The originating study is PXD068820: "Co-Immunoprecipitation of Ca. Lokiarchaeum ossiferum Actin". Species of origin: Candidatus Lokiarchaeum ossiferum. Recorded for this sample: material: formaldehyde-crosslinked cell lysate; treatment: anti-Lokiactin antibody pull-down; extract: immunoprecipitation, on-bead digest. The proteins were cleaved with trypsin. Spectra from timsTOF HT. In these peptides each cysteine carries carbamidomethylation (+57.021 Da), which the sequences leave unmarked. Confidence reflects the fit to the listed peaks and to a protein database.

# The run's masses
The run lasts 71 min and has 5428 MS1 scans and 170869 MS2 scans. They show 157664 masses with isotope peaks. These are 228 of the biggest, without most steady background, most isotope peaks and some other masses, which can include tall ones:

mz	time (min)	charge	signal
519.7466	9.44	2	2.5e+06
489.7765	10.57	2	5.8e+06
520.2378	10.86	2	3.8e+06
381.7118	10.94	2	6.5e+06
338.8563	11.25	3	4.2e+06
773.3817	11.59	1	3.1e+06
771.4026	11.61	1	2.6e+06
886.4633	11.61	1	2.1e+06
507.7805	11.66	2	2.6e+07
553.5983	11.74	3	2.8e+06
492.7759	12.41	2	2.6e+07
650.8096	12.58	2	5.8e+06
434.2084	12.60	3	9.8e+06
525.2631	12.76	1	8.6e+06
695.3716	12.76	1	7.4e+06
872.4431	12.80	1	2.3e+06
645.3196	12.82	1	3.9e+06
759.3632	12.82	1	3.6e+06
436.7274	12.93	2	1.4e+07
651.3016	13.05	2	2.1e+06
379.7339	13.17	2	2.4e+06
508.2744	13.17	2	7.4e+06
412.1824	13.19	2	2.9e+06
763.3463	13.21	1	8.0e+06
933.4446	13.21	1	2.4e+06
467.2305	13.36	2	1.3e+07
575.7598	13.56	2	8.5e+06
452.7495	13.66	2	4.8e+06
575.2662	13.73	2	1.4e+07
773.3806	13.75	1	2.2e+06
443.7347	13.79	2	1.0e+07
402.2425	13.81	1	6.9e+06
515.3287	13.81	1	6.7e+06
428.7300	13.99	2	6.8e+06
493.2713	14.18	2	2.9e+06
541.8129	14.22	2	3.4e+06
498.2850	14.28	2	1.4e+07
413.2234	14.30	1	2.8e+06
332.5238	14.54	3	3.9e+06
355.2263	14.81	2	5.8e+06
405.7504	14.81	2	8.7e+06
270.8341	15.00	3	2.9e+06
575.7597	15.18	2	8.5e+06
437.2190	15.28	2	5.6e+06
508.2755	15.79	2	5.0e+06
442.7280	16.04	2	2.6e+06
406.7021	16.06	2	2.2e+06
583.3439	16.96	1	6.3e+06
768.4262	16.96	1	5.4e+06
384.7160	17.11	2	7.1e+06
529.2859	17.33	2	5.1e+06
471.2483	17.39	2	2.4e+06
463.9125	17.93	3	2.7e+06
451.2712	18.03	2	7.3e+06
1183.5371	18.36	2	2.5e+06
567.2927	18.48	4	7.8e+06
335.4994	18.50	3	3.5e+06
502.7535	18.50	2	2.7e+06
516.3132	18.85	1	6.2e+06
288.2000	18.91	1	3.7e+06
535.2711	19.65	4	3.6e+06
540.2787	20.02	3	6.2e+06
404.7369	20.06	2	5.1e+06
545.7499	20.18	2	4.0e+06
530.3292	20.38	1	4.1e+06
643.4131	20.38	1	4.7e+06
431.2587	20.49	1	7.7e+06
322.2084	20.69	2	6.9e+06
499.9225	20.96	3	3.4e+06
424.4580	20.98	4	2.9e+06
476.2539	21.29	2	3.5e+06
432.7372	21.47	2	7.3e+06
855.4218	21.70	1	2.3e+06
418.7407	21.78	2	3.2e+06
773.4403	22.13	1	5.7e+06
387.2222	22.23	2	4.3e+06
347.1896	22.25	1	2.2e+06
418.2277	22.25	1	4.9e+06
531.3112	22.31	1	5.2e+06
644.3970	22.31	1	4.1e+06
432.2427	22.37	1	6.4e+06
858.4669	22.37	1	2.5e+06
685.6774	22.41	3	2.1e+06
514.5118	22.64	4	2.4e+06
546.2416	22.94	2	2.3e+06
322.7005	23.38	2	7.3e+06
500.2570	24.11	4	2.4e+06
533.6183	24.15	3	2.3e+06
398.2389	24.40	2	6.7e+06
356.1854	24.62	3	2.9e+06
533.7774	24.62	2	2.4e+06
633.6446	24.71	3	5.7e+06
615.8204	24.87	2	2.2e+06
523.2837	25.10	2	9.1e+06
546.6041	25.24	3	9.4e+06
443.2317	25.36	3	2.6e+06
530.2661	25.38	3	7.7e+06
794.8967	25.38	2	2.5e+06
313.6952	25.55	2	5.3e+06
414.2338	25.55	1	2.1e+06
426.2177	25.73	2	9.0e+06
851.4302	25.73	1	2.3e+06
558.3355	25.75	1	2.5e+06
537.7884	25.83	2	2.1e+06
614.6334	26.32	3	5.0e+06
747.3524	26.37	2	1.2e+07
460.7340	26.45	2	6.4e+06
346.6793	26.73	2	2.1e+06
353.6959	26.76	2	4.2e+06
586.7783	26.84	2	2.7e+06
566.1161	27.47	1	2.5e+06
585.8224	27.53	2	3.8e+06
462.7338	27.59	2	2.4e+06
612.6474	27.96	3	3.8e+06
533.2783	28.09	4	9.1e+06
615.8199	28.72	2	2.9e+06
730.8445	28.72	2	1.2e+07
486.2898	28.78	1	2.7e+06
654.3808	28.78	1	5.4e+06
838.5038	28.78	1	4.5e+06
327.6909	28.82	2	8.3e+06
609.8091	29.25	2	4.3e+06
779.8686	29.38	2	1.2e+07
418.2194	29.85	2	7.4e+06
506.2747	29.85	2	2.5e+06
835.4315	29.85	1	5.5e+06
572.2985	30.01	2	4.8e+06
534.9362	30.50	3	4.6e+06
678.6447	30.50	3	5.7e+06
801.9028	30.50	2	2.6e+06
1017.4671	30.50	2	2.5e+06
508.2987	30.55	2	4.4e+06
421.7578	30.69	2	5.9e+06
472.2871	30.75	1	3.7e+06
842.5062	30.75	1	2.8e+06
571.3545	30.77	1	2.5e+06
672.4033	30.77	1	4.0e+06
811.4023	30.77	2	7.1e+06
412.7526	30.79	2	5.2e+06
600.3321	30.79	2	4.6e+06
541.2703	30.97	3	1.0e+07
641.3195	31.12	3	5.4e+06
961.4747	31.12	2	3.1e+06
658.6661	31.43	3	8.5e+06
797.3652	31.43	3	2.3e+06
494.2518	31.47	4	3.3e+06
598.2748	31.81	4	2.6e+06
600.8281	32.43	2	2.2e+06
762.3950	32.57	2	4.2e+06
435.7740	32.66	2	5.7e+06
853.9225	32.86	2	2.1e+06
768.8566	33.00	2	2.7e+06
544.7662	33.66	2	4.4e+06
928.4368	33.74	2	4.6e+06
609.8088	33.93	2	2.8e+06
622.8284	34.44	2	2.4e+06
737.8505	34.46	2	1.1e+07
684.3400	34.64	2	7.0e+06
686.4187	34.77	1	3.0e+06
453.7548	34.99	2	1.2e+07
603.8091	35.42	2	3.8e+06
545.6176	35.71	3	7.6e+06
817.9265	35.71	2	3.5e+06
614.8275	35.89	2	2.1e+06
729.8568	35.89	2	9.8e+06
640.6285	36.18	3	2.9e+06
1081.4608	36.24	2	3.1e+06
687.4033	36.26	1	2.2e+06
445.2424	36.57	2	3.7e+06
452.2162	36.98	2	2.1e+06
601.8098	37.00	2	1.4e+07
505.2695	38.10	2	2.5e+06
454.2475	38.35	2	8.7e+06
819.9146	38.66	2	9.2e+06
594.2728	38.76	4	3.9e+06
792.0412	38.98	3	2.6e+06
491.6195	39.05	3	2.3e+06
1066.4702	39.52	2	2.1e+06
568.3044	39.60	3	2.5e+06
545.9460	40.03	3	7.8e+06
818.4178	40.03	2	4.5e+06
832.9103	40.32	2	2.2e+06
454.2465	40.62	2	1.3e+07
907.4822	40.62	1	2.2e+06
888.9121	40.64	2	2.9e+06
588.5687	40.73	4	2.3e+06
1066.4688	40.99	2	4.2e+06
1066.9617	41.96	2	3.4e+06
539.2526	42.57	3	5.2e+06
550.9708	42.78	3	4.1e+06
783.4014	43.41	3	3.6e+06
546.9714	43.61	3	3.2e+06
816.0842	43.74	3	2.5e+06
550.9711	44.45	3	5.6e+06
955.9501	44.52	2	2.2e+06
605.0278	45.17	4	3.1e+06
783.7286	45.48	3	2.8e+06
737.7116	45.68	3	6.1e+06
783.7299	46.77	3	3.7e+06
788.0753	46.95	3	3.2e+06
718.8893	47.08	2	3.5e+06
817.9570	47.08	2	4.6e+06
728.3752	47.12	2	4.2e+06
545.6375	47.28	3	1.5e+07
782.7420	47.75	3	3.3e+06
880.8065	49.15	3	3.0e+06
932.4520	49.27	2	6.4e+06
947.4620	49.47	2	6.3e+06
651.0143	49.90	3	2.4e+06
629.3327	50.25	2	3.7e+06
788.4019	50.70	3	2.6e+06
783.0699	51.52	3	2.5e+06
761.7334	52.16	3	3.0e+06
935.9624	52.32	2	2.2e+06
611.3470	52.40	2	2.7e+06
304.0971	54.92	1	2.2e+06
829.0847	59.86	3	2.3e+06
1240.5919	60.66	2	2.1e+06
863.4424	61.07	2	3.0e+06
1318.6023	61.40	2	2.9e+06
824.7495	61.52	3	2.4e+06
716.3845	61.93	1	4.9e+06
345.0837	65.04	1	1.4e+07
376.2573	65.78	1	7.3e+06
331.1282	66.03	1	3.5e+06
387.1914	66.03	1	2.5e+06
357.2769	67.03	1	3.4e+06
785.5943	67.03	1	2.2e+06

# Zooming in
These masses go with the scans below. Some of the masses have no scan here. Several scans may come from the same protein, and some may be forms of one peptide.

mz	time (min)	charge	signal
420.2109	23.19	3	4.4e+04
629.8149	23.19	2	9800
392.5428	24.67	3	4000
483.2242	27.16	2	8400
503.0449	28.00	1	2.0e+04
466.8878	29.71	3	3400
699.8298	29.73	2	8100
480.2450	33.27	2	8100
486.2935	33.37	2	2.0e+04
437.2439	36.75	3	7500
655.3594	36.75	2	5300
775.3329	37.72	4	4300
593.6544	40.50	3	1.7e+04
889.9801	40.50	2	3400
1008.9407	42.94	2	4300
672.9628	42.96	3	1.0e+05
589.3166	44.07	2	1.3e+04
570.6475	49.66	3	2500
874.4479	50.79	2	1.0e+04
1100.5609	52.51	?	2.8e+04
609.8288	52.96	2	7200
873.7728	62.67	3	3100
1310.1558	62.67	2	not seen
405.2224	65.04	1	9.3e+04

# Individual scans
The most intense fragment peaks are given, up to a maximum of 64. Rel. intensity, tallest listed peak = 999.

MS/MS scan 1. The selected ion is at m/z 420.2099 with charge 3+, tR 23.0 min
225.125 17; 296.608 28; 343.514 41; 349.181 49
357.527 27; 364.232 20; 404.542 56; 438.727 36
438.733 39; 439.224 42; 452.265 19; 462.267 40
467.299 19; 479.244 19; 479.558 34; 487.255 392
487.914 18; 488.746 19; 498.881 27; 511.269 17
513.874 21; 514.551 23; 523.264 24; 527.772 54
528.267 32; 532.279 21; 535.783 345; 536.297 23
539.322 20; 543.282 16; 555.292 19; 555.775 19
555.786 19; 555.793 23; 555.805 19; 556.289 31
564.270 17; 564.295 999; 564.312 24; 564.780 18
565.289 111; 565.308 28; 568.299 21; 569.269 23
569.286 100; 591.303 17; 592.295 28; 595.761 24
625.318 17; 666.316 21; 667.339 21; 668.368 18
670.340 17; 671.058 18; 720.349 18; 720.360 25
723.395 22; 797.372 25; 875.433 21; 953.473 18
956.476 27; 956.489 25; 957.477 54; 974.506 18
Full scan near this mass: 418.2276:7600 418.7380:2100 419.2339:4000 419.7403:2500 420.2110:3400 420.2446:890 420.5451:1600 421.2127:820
Matched peaks: 349.181 y3, 438.727 y7^2, 462.267 y4, 487.255 y8^2, 535.783 y9^2, 555.292 y10-H2O^2, 555.775 y10-NH3^2, 555.793 y10-H2O^2 iso1, 564.295 y10^2, 591.303 y5, 720.349 y6, 797.372 b7, 956.476 y8-NH3
Proposed sequence: MGPPREELSSR (prob. 0.99)

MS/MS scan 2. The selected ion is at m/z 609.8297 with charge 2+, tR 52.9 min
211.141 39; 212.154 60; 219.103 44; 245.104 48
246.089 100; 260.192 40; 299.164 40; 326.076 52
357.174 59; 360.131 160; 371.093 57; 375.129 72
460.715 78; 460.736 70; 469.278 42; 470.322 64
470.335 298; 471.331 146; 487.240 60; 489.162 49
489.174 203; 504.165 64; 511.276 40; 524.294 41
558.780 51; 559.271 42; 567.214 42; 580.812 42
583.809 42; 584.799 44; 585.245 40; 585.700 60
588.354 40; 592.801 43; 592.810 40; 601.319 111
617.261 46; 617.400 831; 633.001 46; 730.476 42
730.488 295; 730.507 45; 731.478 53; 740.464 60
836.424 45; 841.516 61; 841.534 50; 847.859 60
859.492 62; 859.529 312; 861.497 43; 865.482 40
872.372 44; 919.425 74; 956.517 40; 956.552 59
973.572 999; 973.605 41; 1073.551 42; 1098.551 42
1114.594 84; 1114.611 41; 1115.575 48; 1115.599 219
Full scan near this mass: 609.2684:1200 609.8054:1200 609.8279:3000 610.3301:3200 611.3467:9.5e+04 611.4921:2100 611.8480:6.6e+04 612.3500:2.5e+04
Matched peaks: 246.089 b2, 260.192 y2, 357.174 internal NEI, 360.131 b3, 375.129 internal MNE, 470.335 y4, 489.174 b4, 585.245 b5-NH3, 601.319 prec-NH3^2, 617.400 y5, 730.488 y6, 841.516 y7-H2O, 859.529 y7, 956.552 y8-NH3, 973.572 y8
Proposed sequence: NMNEIFPIIK (prob. 0.99)
Source protein: Transcription regulator TrmB N-terminal domain-containing protein (NEF87_003778, A0ABY6HVX3)

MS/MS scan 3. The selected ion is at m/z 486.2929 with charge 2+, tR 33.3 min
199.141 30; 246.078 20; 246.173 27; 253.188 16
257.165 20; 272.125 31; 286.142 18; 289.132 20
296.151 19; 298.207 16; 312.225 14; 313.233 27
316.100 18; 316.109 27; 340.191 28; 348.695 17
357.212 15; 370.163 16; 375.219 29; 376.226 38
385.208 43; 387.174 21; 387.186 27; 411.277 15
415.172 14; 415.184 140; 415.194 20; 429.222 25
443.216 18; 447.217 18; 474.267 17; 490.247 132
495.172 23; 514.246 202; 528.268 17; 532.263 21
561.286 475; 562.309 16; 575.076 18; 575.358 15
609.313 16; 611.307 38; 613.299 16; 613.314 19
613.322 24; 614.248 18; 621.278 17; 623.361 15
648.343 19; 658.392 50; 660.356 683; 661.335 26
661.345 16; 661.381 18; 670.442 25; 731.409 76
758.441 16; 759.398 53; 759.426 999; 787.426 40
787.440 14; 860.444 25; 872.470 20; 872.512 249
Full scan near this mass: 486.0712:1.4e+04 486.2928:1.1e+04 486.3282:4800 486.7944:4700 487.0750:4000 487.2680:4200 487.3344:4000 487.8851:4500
Matched peaks: 312.225 b3, 357.212 y3-H2O, 375.219 y3, 385.208 internal VVAD, 415.184 internal VADE, 490.247 y4, 561.286 y5, 660.356 y6, 759.426 y7, 872.512 y8
Proposed sequence: VLVVADEVK (prob. 0.99)
Source protein: Acetate--CoA ligase (NEF87_005086, A0ABY6HZQ2)

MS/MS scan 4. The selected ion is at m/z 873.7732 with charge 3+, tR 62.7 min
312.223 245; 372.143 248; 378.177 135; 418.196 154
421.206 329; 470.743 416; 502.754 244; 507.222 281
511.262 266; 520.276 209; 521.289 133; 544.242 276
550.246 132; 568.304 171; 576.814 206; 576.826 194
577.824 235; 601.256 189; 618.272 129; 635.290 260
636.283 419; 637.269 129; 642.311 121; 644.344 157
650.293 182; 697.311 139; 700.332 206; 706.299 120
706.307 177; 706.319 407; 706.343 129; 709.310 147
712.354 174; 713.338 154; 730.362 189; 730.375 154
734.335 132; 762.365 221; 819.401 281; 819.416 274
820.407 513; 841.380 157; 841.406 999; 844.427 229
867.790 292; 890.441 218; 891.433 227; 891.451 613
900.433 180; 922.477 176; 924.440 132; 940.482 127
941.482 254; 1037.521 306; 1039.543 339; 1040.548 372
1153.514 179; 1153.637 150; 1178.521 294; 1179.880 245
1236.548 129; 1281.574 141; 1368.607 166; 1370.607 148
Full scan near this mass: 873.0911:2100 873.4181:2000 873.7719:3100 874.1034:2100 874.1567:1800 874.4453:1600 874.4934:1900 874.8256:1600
Matched peaks: 378.177 y3, 507.222 y4, 635.290 y5, 642.311 b6, 706.319 y6, 713.338 b7, 734.335 y13^2, 819.401 y7, 841.406 b8, 890.441 y8, 922.477 b9-H2O, 940.482 b9, 1037.521 y9, 1039.543 b10, 1040.548 b10 iso1, 1236.548 y11-NH3, 1368.607 y12
Proposed sequence: QLLDDGAQVVLVDTDFAIAQECAK (prob. 0.99)
Source protein: SDR family oxidoreductase (NEF87_002424, A0ABY6HUL1)

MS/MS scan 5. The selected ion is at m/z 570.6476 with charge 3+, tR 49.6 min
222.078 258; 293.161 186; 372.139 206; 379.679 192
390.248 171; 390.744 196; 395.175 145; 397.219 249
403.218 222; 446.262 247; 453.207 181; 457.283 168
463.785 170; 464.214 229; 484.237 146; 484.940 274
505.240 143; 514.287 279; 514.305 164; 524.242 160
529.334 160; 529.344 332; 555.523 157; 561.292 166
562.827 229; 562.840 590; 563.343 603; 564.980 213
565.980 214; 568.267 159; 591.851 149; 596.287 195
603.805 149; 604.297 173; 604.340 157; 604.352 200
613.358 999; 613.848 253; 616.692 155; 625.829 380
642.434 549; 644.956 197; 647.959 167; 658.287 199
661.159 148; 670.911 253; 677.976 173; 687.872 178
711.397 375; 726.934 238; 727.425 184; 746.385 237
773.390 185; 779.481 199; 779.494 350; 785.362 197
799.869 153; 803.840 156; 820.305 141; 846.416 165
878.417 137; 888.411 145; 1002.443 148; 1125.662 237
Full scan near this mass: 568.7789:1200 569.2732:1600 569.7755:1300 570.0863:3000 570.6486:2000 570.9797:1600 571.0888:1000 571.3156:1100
Matched peaks: 390.248 y7^2, 463.785 y8^2, 514.305 y9^2, 529.344 y5, 562.827 y10^2, 564.980 prec-NH3^3, 568.267 b5-H2O, 604.352 y11-H2O^2, 613.358 y11^2, 642.434 y6, 726.934 y13^2, 779.494 y7
Proposed sequence: EQNITPTFHLLAAVR (prob. 0.99)
Source protein: SDR family oxidoreductase (NEF87_002424, A0ABY6HUL1)

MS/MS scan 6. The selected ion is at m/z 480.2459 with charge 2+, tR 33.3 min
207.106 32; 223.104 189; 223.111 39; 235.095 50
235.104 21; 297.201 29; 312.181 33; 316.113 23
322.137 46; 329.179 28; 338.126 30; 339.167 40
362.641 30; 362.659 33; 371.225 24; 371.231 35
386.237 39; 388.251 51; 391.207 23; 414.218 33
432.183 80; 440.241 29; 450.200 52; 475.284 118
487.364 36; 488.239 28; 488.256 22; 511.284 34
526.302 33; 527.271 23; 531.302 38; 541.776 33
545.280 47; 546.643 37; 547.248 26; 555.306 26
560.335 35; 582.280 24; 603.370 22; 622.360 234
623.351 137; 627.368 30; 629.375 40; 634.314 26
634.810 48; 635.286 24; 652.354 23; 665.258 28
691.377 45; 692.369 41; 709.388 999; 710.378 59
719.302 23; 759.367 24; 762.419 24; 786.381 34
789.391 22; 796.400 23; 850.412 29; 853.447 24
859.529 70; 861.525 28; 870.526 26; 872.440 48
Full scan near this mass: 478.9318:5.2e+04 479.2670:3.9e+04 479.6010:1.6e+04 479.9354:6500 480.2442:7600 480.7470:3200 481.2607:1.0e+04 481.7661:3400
Matched peaks: 223.111 a2, 322.137 internal SFS, 329.179 internal SQL, 338.126 b3, 371.231 y3-NH3, 388.251 y3, 475.284 y4, 622.360 y5, 691.377 y6-H2O, 692.369 y6-NH3, 709.388 y6, 872.440 y7
Proposed sequence: SYSFSQLK (prob. 0.99)
Source protein: Acetate--CoA ligase (NEF87_005086, A0ABY6HZQ2)

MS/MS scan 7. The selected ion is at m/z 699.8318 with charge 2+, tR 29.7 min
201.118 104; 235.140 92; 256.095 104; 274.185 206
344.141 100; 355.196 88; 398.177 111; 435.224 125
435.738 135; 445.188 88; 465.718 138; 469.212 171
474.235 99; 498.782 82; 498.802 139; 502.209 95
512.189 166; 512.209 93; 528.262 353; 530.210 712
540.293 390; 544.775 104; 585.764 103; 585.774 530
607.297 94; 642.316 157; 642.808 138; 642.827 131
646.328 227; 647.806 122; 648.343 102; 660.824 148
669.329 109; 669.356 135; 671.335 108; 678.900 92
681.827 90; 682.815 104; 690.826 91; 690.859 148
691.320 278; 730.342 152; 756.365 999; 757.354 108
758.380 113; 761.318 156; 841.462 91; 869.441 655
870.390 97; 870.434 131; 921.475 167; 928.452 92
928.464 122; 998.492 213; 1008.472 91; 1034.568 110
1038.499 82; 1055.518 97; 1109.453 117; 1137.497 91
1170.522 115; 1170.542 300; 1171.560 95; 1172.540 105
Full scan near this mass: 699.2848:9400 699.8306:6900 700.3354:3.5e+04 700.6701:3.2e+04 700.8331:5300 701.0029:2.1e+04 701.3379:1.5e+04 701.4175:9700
Matched peaks: 274.185 y2, 344.141 b3, 435.224 y7^2, 512.189 b5-H2O, 528.262 y9^2, 530.210 b5, 540.293 y4, 585.774 y10^2, 642.316 y11^2, 669.329 y5, 690.826 prec-H2O^2, 691.320 prec-NH3^2, 756.365 y6, 869.441 y7, 998.492 y8, 1038.499 y9-NH3, 1055.518 y9, 1170.542 y10
Proposed sequence: DLDGEISEEHVR (prob. 0.99)
Source protein: GTP-binding protein (NEF87_004402, A0ABY6HZ16)

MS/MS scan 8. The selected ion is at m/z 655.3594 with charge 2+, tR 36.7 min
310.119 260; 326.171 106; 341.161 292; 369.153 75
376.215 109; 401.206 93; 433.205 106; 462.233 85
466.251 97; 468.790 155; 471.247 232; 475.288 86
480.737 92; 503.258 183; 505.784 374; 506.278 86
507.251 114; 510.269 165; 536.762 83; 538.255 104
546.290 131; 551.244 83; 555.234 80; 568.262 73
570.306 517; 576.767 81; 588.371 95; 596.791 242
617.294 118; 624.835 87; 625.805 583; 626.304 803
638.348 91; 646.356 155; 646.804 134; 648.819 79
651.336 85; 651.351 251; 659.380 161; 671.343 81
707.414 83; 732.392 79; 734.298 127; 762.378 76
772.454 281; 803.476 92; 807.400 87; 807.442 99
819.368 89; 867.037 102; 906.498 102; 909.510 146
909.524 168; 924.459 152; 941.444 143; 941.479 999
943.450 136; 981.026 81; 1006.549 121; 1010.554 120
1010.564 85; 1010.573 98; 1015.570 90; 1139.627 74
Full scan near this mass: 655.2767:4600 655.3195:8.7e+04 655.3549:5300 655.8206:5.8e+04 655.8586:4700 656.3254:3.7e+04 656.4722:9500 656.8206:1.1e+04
Matched peaks: 326.171 b6^2, 401.206 b4, 433.205 y3, 505.784 y8^2, 510.269 a5, 538.255 b5, 546.290 y4, 570.306 y9^2, 646.356 prec-H2O^2, 651.351 b6, 659.380 y5, 772.454 y6, 909.510 y7, 1006.549 b9, 1010.564 y8, 1139.627 y9
Proposed sequence: GIETHLIIEER (prob. 0.99)
Source protein: Transcription regulator TrmB N-terminal domain-containing protein (NEF87_003778, A0ABY6HVX3)

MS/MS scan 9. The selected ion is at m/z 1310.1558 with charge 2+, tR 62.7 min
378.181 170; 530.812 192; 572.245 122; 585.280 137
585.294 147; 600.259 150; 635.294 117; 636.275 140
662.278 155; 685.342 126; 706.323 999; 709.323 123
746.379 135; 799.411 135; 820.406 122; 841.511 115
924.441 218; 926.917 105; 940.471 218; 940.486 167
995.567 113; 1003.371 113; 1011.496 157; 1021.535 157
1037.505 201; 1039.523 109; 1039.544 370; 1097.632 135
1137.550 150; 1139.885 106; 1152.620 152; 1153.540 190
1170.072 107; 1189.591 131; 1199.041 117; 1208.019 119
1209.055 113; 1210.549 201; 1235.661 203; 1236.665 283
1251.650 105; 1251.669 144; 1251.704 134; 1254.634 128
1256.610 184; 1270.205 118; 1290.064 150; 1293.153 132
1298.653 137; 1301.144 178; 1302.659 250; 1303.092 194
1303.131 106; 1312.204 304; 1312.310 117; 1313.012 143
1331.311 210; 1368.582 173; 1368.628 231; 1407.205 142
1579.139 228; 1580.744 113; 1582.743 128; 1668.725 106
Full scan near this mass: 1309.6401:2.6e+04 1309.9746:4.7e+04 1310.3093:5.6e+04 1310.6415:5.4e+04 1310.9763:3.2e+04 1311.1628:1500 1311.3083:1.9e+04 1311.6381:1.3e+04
The same neutral mass as scan 4, in a different charge state and at about the same time. Shared peaks include scan 4's b9, b10, y3, y5, y6, y9 and y12.
Matched peaks: 378.181 y3, 585.294 b5, 635.294 y5, 706.323 y6, 940.471 b9, 1021.535 b10-H2O, 1037.505 y9, 1039.544 b10, 1152.620 b11, 1189.591 y22^2, 1251.704 b12, 1301.144 prec-H2O^2, 1368.628 y12, 1580.744 y14
Proposed sequence: QLLDDGAQVVLVDTDFAIAQECAK (prob. 0.85)
Source protein: SDR family oxidoreductase (NEF87_002424, A0ABY6HUL1)

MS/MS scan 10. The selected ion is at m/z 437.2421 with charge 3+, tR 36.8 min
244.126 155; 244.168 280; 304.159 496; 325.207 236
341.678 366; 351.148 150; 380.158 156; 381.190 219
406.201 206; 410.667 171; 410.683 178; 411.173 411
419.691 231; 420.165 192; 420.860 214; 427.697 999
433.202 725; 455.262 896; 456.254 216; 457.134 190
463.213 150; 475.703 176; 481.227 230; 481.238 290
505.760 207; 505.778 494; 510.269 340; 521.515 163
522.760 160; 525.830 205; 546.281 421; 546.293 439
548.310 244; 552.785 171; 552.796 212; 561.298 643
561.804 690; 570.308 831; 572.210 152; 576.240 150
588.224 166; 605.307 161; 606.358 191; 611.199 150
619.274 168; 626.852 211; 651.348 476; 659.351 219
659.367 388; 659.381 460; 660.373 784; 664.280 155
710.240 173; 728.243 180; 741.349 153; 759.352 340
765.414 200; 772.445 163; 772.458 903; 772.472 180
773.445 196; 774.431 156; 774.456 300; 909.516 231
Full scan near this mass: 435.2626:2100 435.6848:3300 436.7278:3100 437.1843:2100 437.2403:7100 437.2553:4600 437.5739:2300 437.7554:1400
Same neutral mass as scan 8, at another charge and at about the same time. Recurring here: scan 8's b6, y3, y4, y5, y6, y7, y8^2 and y9^2.
Matched peaks: 304.159 y2, 433.202 y3, 455.262 y7^2, 481.238 internal IETH, 505.778 y8^2, 546.293 y4, 561.298 y9-H2O^2, 561.804 y9-H2O^2 iso1, 570.308 y9^2, 626.852 y10^2, 651.348 b6, 659.367 y5, 772.458 y6, 909.516 y7
Proposed sequence: GIETHLIIEER (prob. 0.99)
Source protein: Transcription regulator TrmB N-terminal domain-containing protein (NEF87_003778, A0ABY6HVX3)

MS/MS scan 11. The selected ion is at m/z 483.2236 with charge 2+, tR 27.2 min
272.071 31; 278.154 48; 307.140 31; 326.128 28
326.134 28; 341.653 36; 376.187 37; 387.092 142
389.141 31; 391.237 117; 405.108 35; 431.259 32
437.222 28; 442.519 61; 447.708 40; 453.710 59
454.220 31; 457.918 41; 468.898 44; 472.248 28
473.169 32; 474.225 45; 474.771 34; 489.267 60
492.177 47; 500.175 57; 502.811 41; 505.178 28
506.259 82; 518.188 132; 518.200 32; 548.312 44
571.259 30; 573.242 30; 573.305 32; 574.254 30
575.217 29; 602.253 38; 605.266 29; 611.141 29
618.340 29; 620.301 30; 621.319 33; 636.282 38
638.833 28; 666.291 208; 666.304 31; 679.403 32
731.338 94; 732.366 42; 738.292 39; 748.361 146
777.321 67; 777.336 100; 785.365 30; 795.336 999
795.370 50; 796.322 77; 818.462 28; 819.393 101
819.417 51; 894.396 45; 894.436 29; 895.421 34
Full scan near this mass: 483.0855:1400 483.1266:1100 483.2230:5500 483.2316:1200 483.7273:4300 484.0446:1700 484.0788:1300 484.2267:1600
Matched peaks: 278.154 y2, 391.237 y3, 405.108 internal ECD, 447.708 y7^2, 474.225 prec-H2O^2, 506.259 y4, 518.188 internal ECDL, 575.217 b5, 666.291 y5, 777.321 y6-H2O, 795.336 y6, 894.396 y7
Proposed sequence: AVECDLMK (prob. 0.99)
Source protein: SDR family oxidoreductase (NEF87_002424, A0ABY6HUL1)

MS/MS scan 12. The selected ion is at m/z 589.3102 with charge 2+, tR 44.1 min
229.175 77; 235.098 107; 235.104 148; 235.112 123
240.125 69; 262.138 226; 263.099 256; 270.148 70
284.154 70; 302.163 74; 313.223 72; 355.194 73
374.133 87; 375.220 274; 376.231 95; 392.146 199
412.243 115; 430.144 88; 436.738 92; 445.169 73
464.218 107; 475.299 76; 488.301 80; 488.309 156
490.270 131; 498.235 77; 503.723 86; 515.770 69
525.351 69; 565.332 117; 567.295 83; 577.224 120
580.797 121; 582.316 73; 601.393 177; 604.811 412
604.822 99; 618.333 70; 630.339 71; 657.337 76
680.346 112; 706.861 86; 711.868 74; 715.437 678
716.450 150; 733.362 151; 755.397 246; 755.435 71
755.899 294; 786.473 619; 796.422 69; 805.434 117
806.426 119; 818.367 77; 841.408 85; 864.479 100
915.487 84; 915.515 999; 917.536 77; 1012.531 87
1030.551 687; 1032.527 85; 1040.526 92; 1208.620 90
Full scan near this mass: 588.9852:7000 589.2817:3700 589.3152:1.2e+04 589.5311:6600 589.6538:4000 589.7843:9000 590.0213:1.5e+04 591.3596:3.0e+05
Matched peaks: 235.104 a2, 262.138 y2, 263.099 b2, 374.133 b3-H2O, 375.220 y3, 392.146 b3, 445.169 b4-H2O, 488.309 y4, 515.770 y9^2, 577.224 b5, 580.797 prec-NH3^2, 601.393 y5, 715.437 y6, 786.473 y7, 915.515 y8, 1012.531 y9-H2O, 1030.551 y9
Proposed sequence: FDEANILLDK (prob. 0.99)
Source protein: Uncharacterized protein (NEF87_001843, A0ABY6HQE2)

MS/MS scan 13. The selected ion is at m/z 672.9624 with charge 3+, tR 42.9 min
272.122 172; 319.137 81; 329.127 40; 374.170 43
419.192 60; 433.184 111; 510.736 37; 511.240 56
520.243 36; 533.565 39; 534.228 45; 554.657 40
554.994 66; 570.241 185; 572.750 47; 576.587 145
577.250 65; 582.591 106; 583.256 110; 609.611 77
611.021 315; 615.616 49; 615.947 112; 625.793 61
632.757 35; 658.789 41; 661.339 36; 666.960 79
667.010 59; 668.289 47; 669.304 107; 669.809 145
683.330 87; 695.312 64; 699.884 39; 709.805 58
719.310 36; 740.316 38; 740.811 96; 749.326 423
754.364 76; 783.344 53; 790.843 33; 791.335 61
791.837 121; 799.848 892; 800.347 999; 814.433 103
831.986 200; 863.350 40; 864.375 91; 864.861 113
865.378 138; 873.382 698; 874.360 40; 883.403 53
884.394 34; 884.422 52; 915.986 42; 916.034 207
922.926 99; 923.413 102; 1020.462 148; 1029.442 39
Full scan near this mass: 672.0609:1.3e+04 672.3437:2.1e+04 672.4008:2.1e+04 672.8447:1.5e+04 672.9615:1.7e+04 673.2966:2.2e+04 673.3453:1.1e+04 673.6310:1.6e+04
Matched peaks: 272.122 b3, 319.137 y2, 419.192 b4, 433.184 y3, 510.736 y8^2, 520.243 b5, 570.241 y4, 582.591 y14^3, 615.616 y15^3, 625.793 y10^2, 666.960 prec-H2O^3, 669.304 y11^2, 669.809 y11^2 iso1, 683.330 y5, 740.316 y12-H2O^2, 740.811 y12-NH3^2, 749.326 y12^2, 754.364 y6, 790.843 y13-H2O^2, 791.335 y13-NH3^2, 799.848 y13^2, 800.347 y13^2 iso1, 864.375 y14-H2O^2, 864.861 y14-NH3^2, 873.382 y14^2, 883.403 y7, 922.926 y15^2, 1020.462 y8
Proposed sequence: GDVFTCSVMHEALHNHY (prob. 0.99)

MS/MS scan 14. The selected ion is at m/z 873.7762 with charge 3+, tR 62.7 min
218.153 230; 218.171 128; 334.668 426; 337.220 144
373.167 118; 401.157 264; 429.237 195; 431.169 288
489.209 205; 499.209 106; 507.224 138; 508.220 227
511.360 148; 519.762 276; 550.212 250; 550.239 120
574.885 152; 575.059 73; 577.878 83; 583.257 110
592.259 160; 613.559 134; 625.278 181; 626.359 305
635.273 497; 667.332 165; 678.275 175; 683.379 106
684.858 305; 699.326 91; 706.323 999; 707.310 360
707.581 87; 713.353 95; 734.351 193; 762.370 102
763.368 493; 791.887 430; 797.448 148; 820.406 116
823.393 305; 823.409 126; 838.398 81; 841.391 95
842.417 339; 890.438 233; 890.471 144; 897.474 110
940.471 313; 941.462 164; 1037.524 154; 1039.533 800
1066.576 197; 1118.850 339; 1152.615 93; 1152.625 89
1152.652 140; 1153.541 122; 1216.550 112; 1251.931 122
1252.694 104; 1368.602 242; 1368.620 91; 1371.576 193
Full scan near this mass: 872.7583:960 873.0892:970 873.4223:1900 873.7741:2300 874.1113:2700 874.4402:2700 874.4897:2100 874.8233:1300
Same precursor as scan 4 and at about the same time. The peaks in common include that scan's b9, b10, y4, y6, y8, y9, y12 and y13^2.
Matched peaks: 218.153 y2, 337.220 b3-H2O, 429.237 internal LVDT, 489.209 y4-H2O, 507.224 y4, 625.278 b6-NH3, 635.273 y5, 706.323 y6, 713.353 b7, 734.351 y13^2, 823.393 b8-H2O, 841.391 b8, 890.438 y8, 940.471 b9, 1037.524 y9, 1039.533 b10, 1152.625 b11, 1368.602 y12
Proposed sequence: QLLDDGAQVVLVDTDFAIAQECAK (prob. 0.99)
Source protein: SDR family oxidoreductase (NEF87_002424, A0ABY6HUL1)

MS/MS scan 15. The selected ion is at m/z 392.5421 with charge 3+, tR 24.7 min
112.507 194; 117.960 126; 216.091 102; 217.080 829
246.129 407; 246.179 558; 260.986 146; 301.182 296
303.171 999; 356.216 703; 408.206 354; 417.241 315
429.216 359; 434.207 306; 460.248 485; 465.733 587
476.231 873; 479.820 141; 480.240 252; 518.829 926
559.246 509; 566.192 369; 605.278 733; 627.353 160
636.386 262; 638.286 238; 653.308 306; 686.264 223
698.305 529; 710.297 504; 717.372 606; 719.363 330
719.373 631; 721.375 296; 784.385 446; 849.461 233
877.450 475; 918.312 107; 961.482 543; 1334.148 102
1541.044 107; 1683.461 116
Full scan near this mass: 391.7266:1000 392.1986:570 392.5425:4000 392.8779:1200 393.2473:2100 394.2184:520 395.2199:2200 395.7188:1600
Matched peaks: 246.179 y2, 408.206 b7^2, 465.733 b8^2, 476.231 y4, 605.278 y5, 961.482 y8
Proposed sequence: ITDKLEDDVK (prob. 0.95)
Source protein: DNA topoisomerase 6 subunit B (NEF87_001819, A0ABY6HPU1)

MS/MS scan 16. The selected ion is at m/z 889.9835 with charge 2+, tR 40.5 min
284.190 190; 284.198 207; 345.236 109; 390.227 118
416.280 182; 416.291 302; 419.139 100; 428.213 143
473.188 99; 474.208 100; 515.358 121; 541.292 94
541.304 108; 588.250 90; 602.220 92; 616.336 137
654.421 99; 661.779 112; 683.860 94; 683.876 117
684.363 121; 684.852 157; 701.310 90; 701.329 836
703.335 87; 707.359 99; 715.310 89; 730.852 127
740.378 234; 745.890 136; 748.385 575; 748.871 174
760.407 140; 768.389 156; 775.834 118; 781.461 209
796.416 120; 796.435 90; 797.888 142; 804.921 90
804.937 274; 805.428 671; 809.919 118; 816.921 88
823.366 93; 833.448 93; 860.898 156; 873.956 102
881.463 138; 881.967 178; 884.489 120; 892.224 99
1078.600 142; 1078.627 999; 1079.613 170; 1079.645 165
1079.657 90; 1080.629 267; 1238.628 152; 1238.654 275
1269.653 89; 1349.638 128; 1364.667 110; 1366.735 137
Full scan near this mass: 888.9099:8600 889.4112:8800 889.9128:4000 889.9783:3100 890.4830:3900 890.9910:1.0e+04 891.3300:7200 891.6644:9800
Matched peaks: 284.198 b3, 416.291 y4, 515.358 y5, 541.292 b5, 683.860 y12^2, 684.363 y12^2 iso1, 701.329 b6, 748.385 y13^2, 781.461 y7, 796.416 y14-NH3^2, 804.921 y14^2, 816.921 b15^2, 881.463 prec-NH3^2, 881.967 prec-NH3^2 iso1, 1078.627 y10, 1238.654 y11, 1366.735 y12
Proposed sequence: GIIEQCPSIEHVAVVK (prob. 0.99)
Source protein: Acetate--CoA ligase (NEF87_005086, A0ABY6HZQ2)

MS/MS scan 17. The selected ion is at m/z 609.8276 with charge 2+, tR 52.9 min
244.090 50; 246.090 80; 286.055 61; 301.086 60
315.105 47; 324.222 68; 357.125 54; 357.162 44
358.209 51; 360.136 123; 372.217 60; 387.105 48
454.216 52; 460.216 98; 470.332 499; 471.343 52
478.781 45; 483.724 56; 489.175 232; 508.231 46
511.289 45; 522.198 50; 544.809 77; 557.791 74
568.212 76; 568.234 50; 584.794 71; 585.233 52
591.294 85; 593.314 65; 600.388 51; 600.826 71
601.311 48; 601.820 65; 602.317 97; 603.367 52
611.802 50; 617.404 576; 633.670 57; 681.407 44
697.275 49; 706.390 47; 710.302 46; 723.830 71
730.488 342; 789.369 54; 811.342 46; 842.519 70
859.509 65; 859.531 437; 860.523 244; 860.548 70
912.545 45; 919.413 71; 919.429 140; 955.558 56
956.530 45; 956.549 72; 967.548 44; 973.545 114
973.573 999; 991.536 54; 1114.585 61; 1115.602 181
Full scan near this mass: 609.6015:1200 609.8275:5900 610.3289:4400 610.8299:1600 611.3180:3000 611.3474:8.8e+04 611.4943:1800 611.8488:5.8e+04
Same precursor as scan 2 and at about the same time. The peaks in common include that scan's b2, b3, b4, y4, y5, y6, y7 and y8.
Matched peaks: 246.090 b2, 360.136 b3, 470.332 y4, 478.781 y8-NH3^2, 489.175 b4, 585.233 b5-NH3, 600.826 prec-H2O^2, 601.311 prec-NH3^2, 617.404 y5, 730.488 y6, 842.519 y7-NH3, 859.531 y7, 955.558 y8-H2O, 956.549 y8-NH3, 973.573 y8
Proposed sequence: NMNEIFPIIK (prob. 0.99)
Source protein: Transcription regulator TrmB N-terminal domain-containing protein (NEF87_003778, A0ABY6HVX3)

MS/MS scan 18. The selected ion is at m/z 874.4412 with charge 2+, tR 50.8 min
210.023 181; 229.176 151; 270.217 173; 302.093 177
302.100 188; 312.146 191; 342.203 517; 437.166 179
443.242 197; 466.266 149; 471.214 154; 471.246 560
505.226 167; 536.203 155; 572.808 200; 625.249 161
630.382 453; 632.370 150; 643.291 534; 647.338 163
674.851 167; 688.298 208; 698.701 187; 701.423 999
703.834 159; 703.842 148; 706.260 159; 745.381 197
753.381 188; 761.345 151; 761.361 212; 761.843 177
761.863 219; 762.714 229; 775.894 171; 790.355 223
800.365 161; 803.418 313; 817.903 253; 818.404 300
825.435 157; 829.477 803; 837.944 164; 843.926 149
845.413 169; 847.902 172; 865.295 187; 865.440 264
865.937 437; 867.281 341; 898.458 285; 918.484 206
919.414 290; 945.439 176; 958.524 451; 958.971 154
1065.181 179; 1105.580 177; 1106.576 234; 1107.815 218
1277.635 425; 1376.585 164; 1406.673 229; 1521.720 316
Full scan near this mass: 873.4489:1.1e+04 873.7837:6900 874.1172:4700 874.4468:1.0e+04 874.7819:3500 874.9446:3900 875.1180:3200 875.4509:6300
Matched peaks: 302.100 internal DEG, 342.203 b3, 471.246 b4, 630.382 y5, 643.291 b6, 701.423 y6, 703.842 y12^2, 761.361 y13^2, 761.863 y13^2 iso1, 790.355 b7, 817.903 y14^2, 818.404 y14^2 iso1, 829.477 y7, 865.440 prec-H2O^2, 865.937 prec-NH3^2, 919.414 b8, 958.524 y8, 1105.580 y9, 1106.576 y9 iso1, 1277.635 y11, 1406.673 y12, 1521.720 y13
Proposed sequence: LIDEGDFEQAQELIK (prob. 0.99)
Source protein: Uncharacterized protein (NEF87_004807, A0ABY6I074)

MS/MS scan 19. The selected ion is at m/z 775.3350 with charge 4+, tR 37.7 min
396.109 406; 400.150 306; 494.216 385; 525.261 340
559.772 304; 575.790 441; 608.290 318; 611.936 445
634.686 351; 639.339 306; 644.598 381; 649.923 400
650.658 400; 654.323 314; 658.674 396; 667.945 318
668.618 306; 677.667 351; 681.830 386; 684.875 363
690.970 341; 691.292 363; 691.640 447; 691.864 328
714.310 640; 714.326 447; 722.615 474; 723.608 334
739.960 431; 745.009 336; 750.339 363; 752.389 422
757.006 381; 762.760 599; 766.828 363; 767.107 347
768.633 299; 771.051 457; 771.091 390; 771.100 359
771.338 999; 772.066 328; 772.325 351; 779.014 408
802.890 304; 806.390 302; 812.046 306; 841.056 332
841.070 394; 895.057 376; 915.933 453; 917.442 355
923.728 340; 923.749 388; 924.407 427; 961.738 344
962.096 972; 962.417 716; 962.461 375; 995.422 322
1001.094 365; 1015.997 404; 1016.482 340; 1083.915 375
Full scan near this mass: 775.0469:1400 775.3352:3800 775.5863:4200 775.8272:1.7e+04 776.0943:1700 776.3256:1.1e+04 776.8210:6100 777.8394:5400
Matched peaks: 400.150 b4-H2O, 677.667 y19^3, 690.970 b20^3, 714.310 y6, 771.091 prec-NH3^4, 771.338 prec-NH3^4 iso1, 779.014 y22^3, 812.046 y23^3, 841.056 y24^3, 915.933 y17^2, 924.407 y8-NH3, 961.738 y27^3, 1015.997 y19^2
Proposed sequence: TNDSCSVSGCSLEGSHHLAASNLDGYMTK (prob. 0.40)
Source protein: Uncharacterized protein (NEF87_002747, A0ABY6HVS5), if the peptide is right

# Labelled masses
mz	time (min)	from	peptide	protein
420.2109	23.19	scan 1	MGPPREELSSR	-
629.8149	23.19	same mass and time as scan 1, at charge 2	MGPPREELSSR	-
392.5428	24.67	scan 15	ITDKLEDDVK	DNA topoisomerase 6 subunit B (A0ABY6HPU1)
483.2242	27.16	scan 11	AVECDLMK	SDR family oxidoreductase (A0ABY6HUL1)
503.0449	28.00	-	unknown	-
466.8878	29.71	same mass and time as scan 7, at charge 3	DLDGEISEEHVR	GTP-binding protein (A0ABY6HZ16)
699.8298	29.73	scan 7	DLDGEISEEHVR	GTP-binding protein (A0ABY6HZ16)
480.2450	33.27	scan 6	SYSFSQLK	Acetate--CoA ligase (A0ABY6HZQ2)
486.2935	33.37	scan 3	VLVVADEVK	Acetate--CoA ligase (A0ABY6HZQ2)
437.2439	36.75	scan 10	GIETHLIIEER	Transcription regulator TrmB N-terminal domain-containing protein (A0ABY6HVX3)
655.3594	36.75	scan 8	GIETHLIIEER	Transcription regulator TrmB N-terminal domain-containing protein (A0ABY6HVX3)
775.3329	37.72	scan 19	TNDSCSVSGCSLEGSHHLAASNLDGYMTK (only a guess)	Uncharacterized protein (A0ABY6HVS5), if the peptide is right
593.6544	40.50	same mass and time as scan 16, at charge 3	GIIEQCPSIEHVAVVK	Acetate--CoA ligase (A0ABY6HZQ2)
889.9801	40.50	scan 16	GIIEQCPSIEHVAVVK	Acetate--CoA ligase (A0ABY6HZQ2)
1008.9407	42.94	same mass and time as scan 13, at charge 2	GDVFTCSVMHEALHNHY	-
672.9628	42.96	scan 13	GDVFTCSVMHEALHNHY	-
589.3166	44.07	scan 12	FDEANILLDK	Uncharacterized protein (A0ABY6HQE2)
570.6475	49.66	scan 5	EQNITPTFHLLAAVR	SDR family oxidoreductase (A0ABY6HUL1)
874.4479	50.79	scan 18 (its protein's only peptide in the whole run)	LIDEGDFEQAQELIK	Uncharacterized protein (A0ABY6I074) (rests on one peptide)
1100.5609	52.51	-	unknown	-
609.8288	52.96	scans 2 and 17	NMNEIFPIIK	Transcription regulator TrmB N-terminal domain-containing protein (A0ABY6HVX3)
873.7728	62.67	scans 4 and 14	QLLDDGAQVVLVDTDFAIAQECAK	SDR family oxidoreductase (A0ABY6HUL1)
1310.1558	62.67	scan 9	QLLDDGAQVVLVDTDFAIAQECAK	SDR family oxidoreductase (A0ABY6HUL1)
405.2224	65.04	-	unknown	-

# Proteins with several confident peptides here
- Scans 2, 8, 10 and 17: 2 peptides of Transcription regulator TrmB N-terminal domain-containing protein (NEF87_003778, A0ABY6HVX3). These scans cover residues 154-163 and 173-183 of its 262 residues.
- Scans 3, 6 and 16: 3 peptides of Acetate--CoA ligase (NEF87_005086, A0ABY6HZQ2). These scans cover residues 112-119, 187-195 and 209-224 of its 672 residues.
- Scans 4, 5, 9, 11 and 14: 3 peptides of SDR family oxidoreductase (NEF87_002424, A0ABY6HUL1). These scans cover residues 34-57, 65-72 and 141-155 of its 286 residues.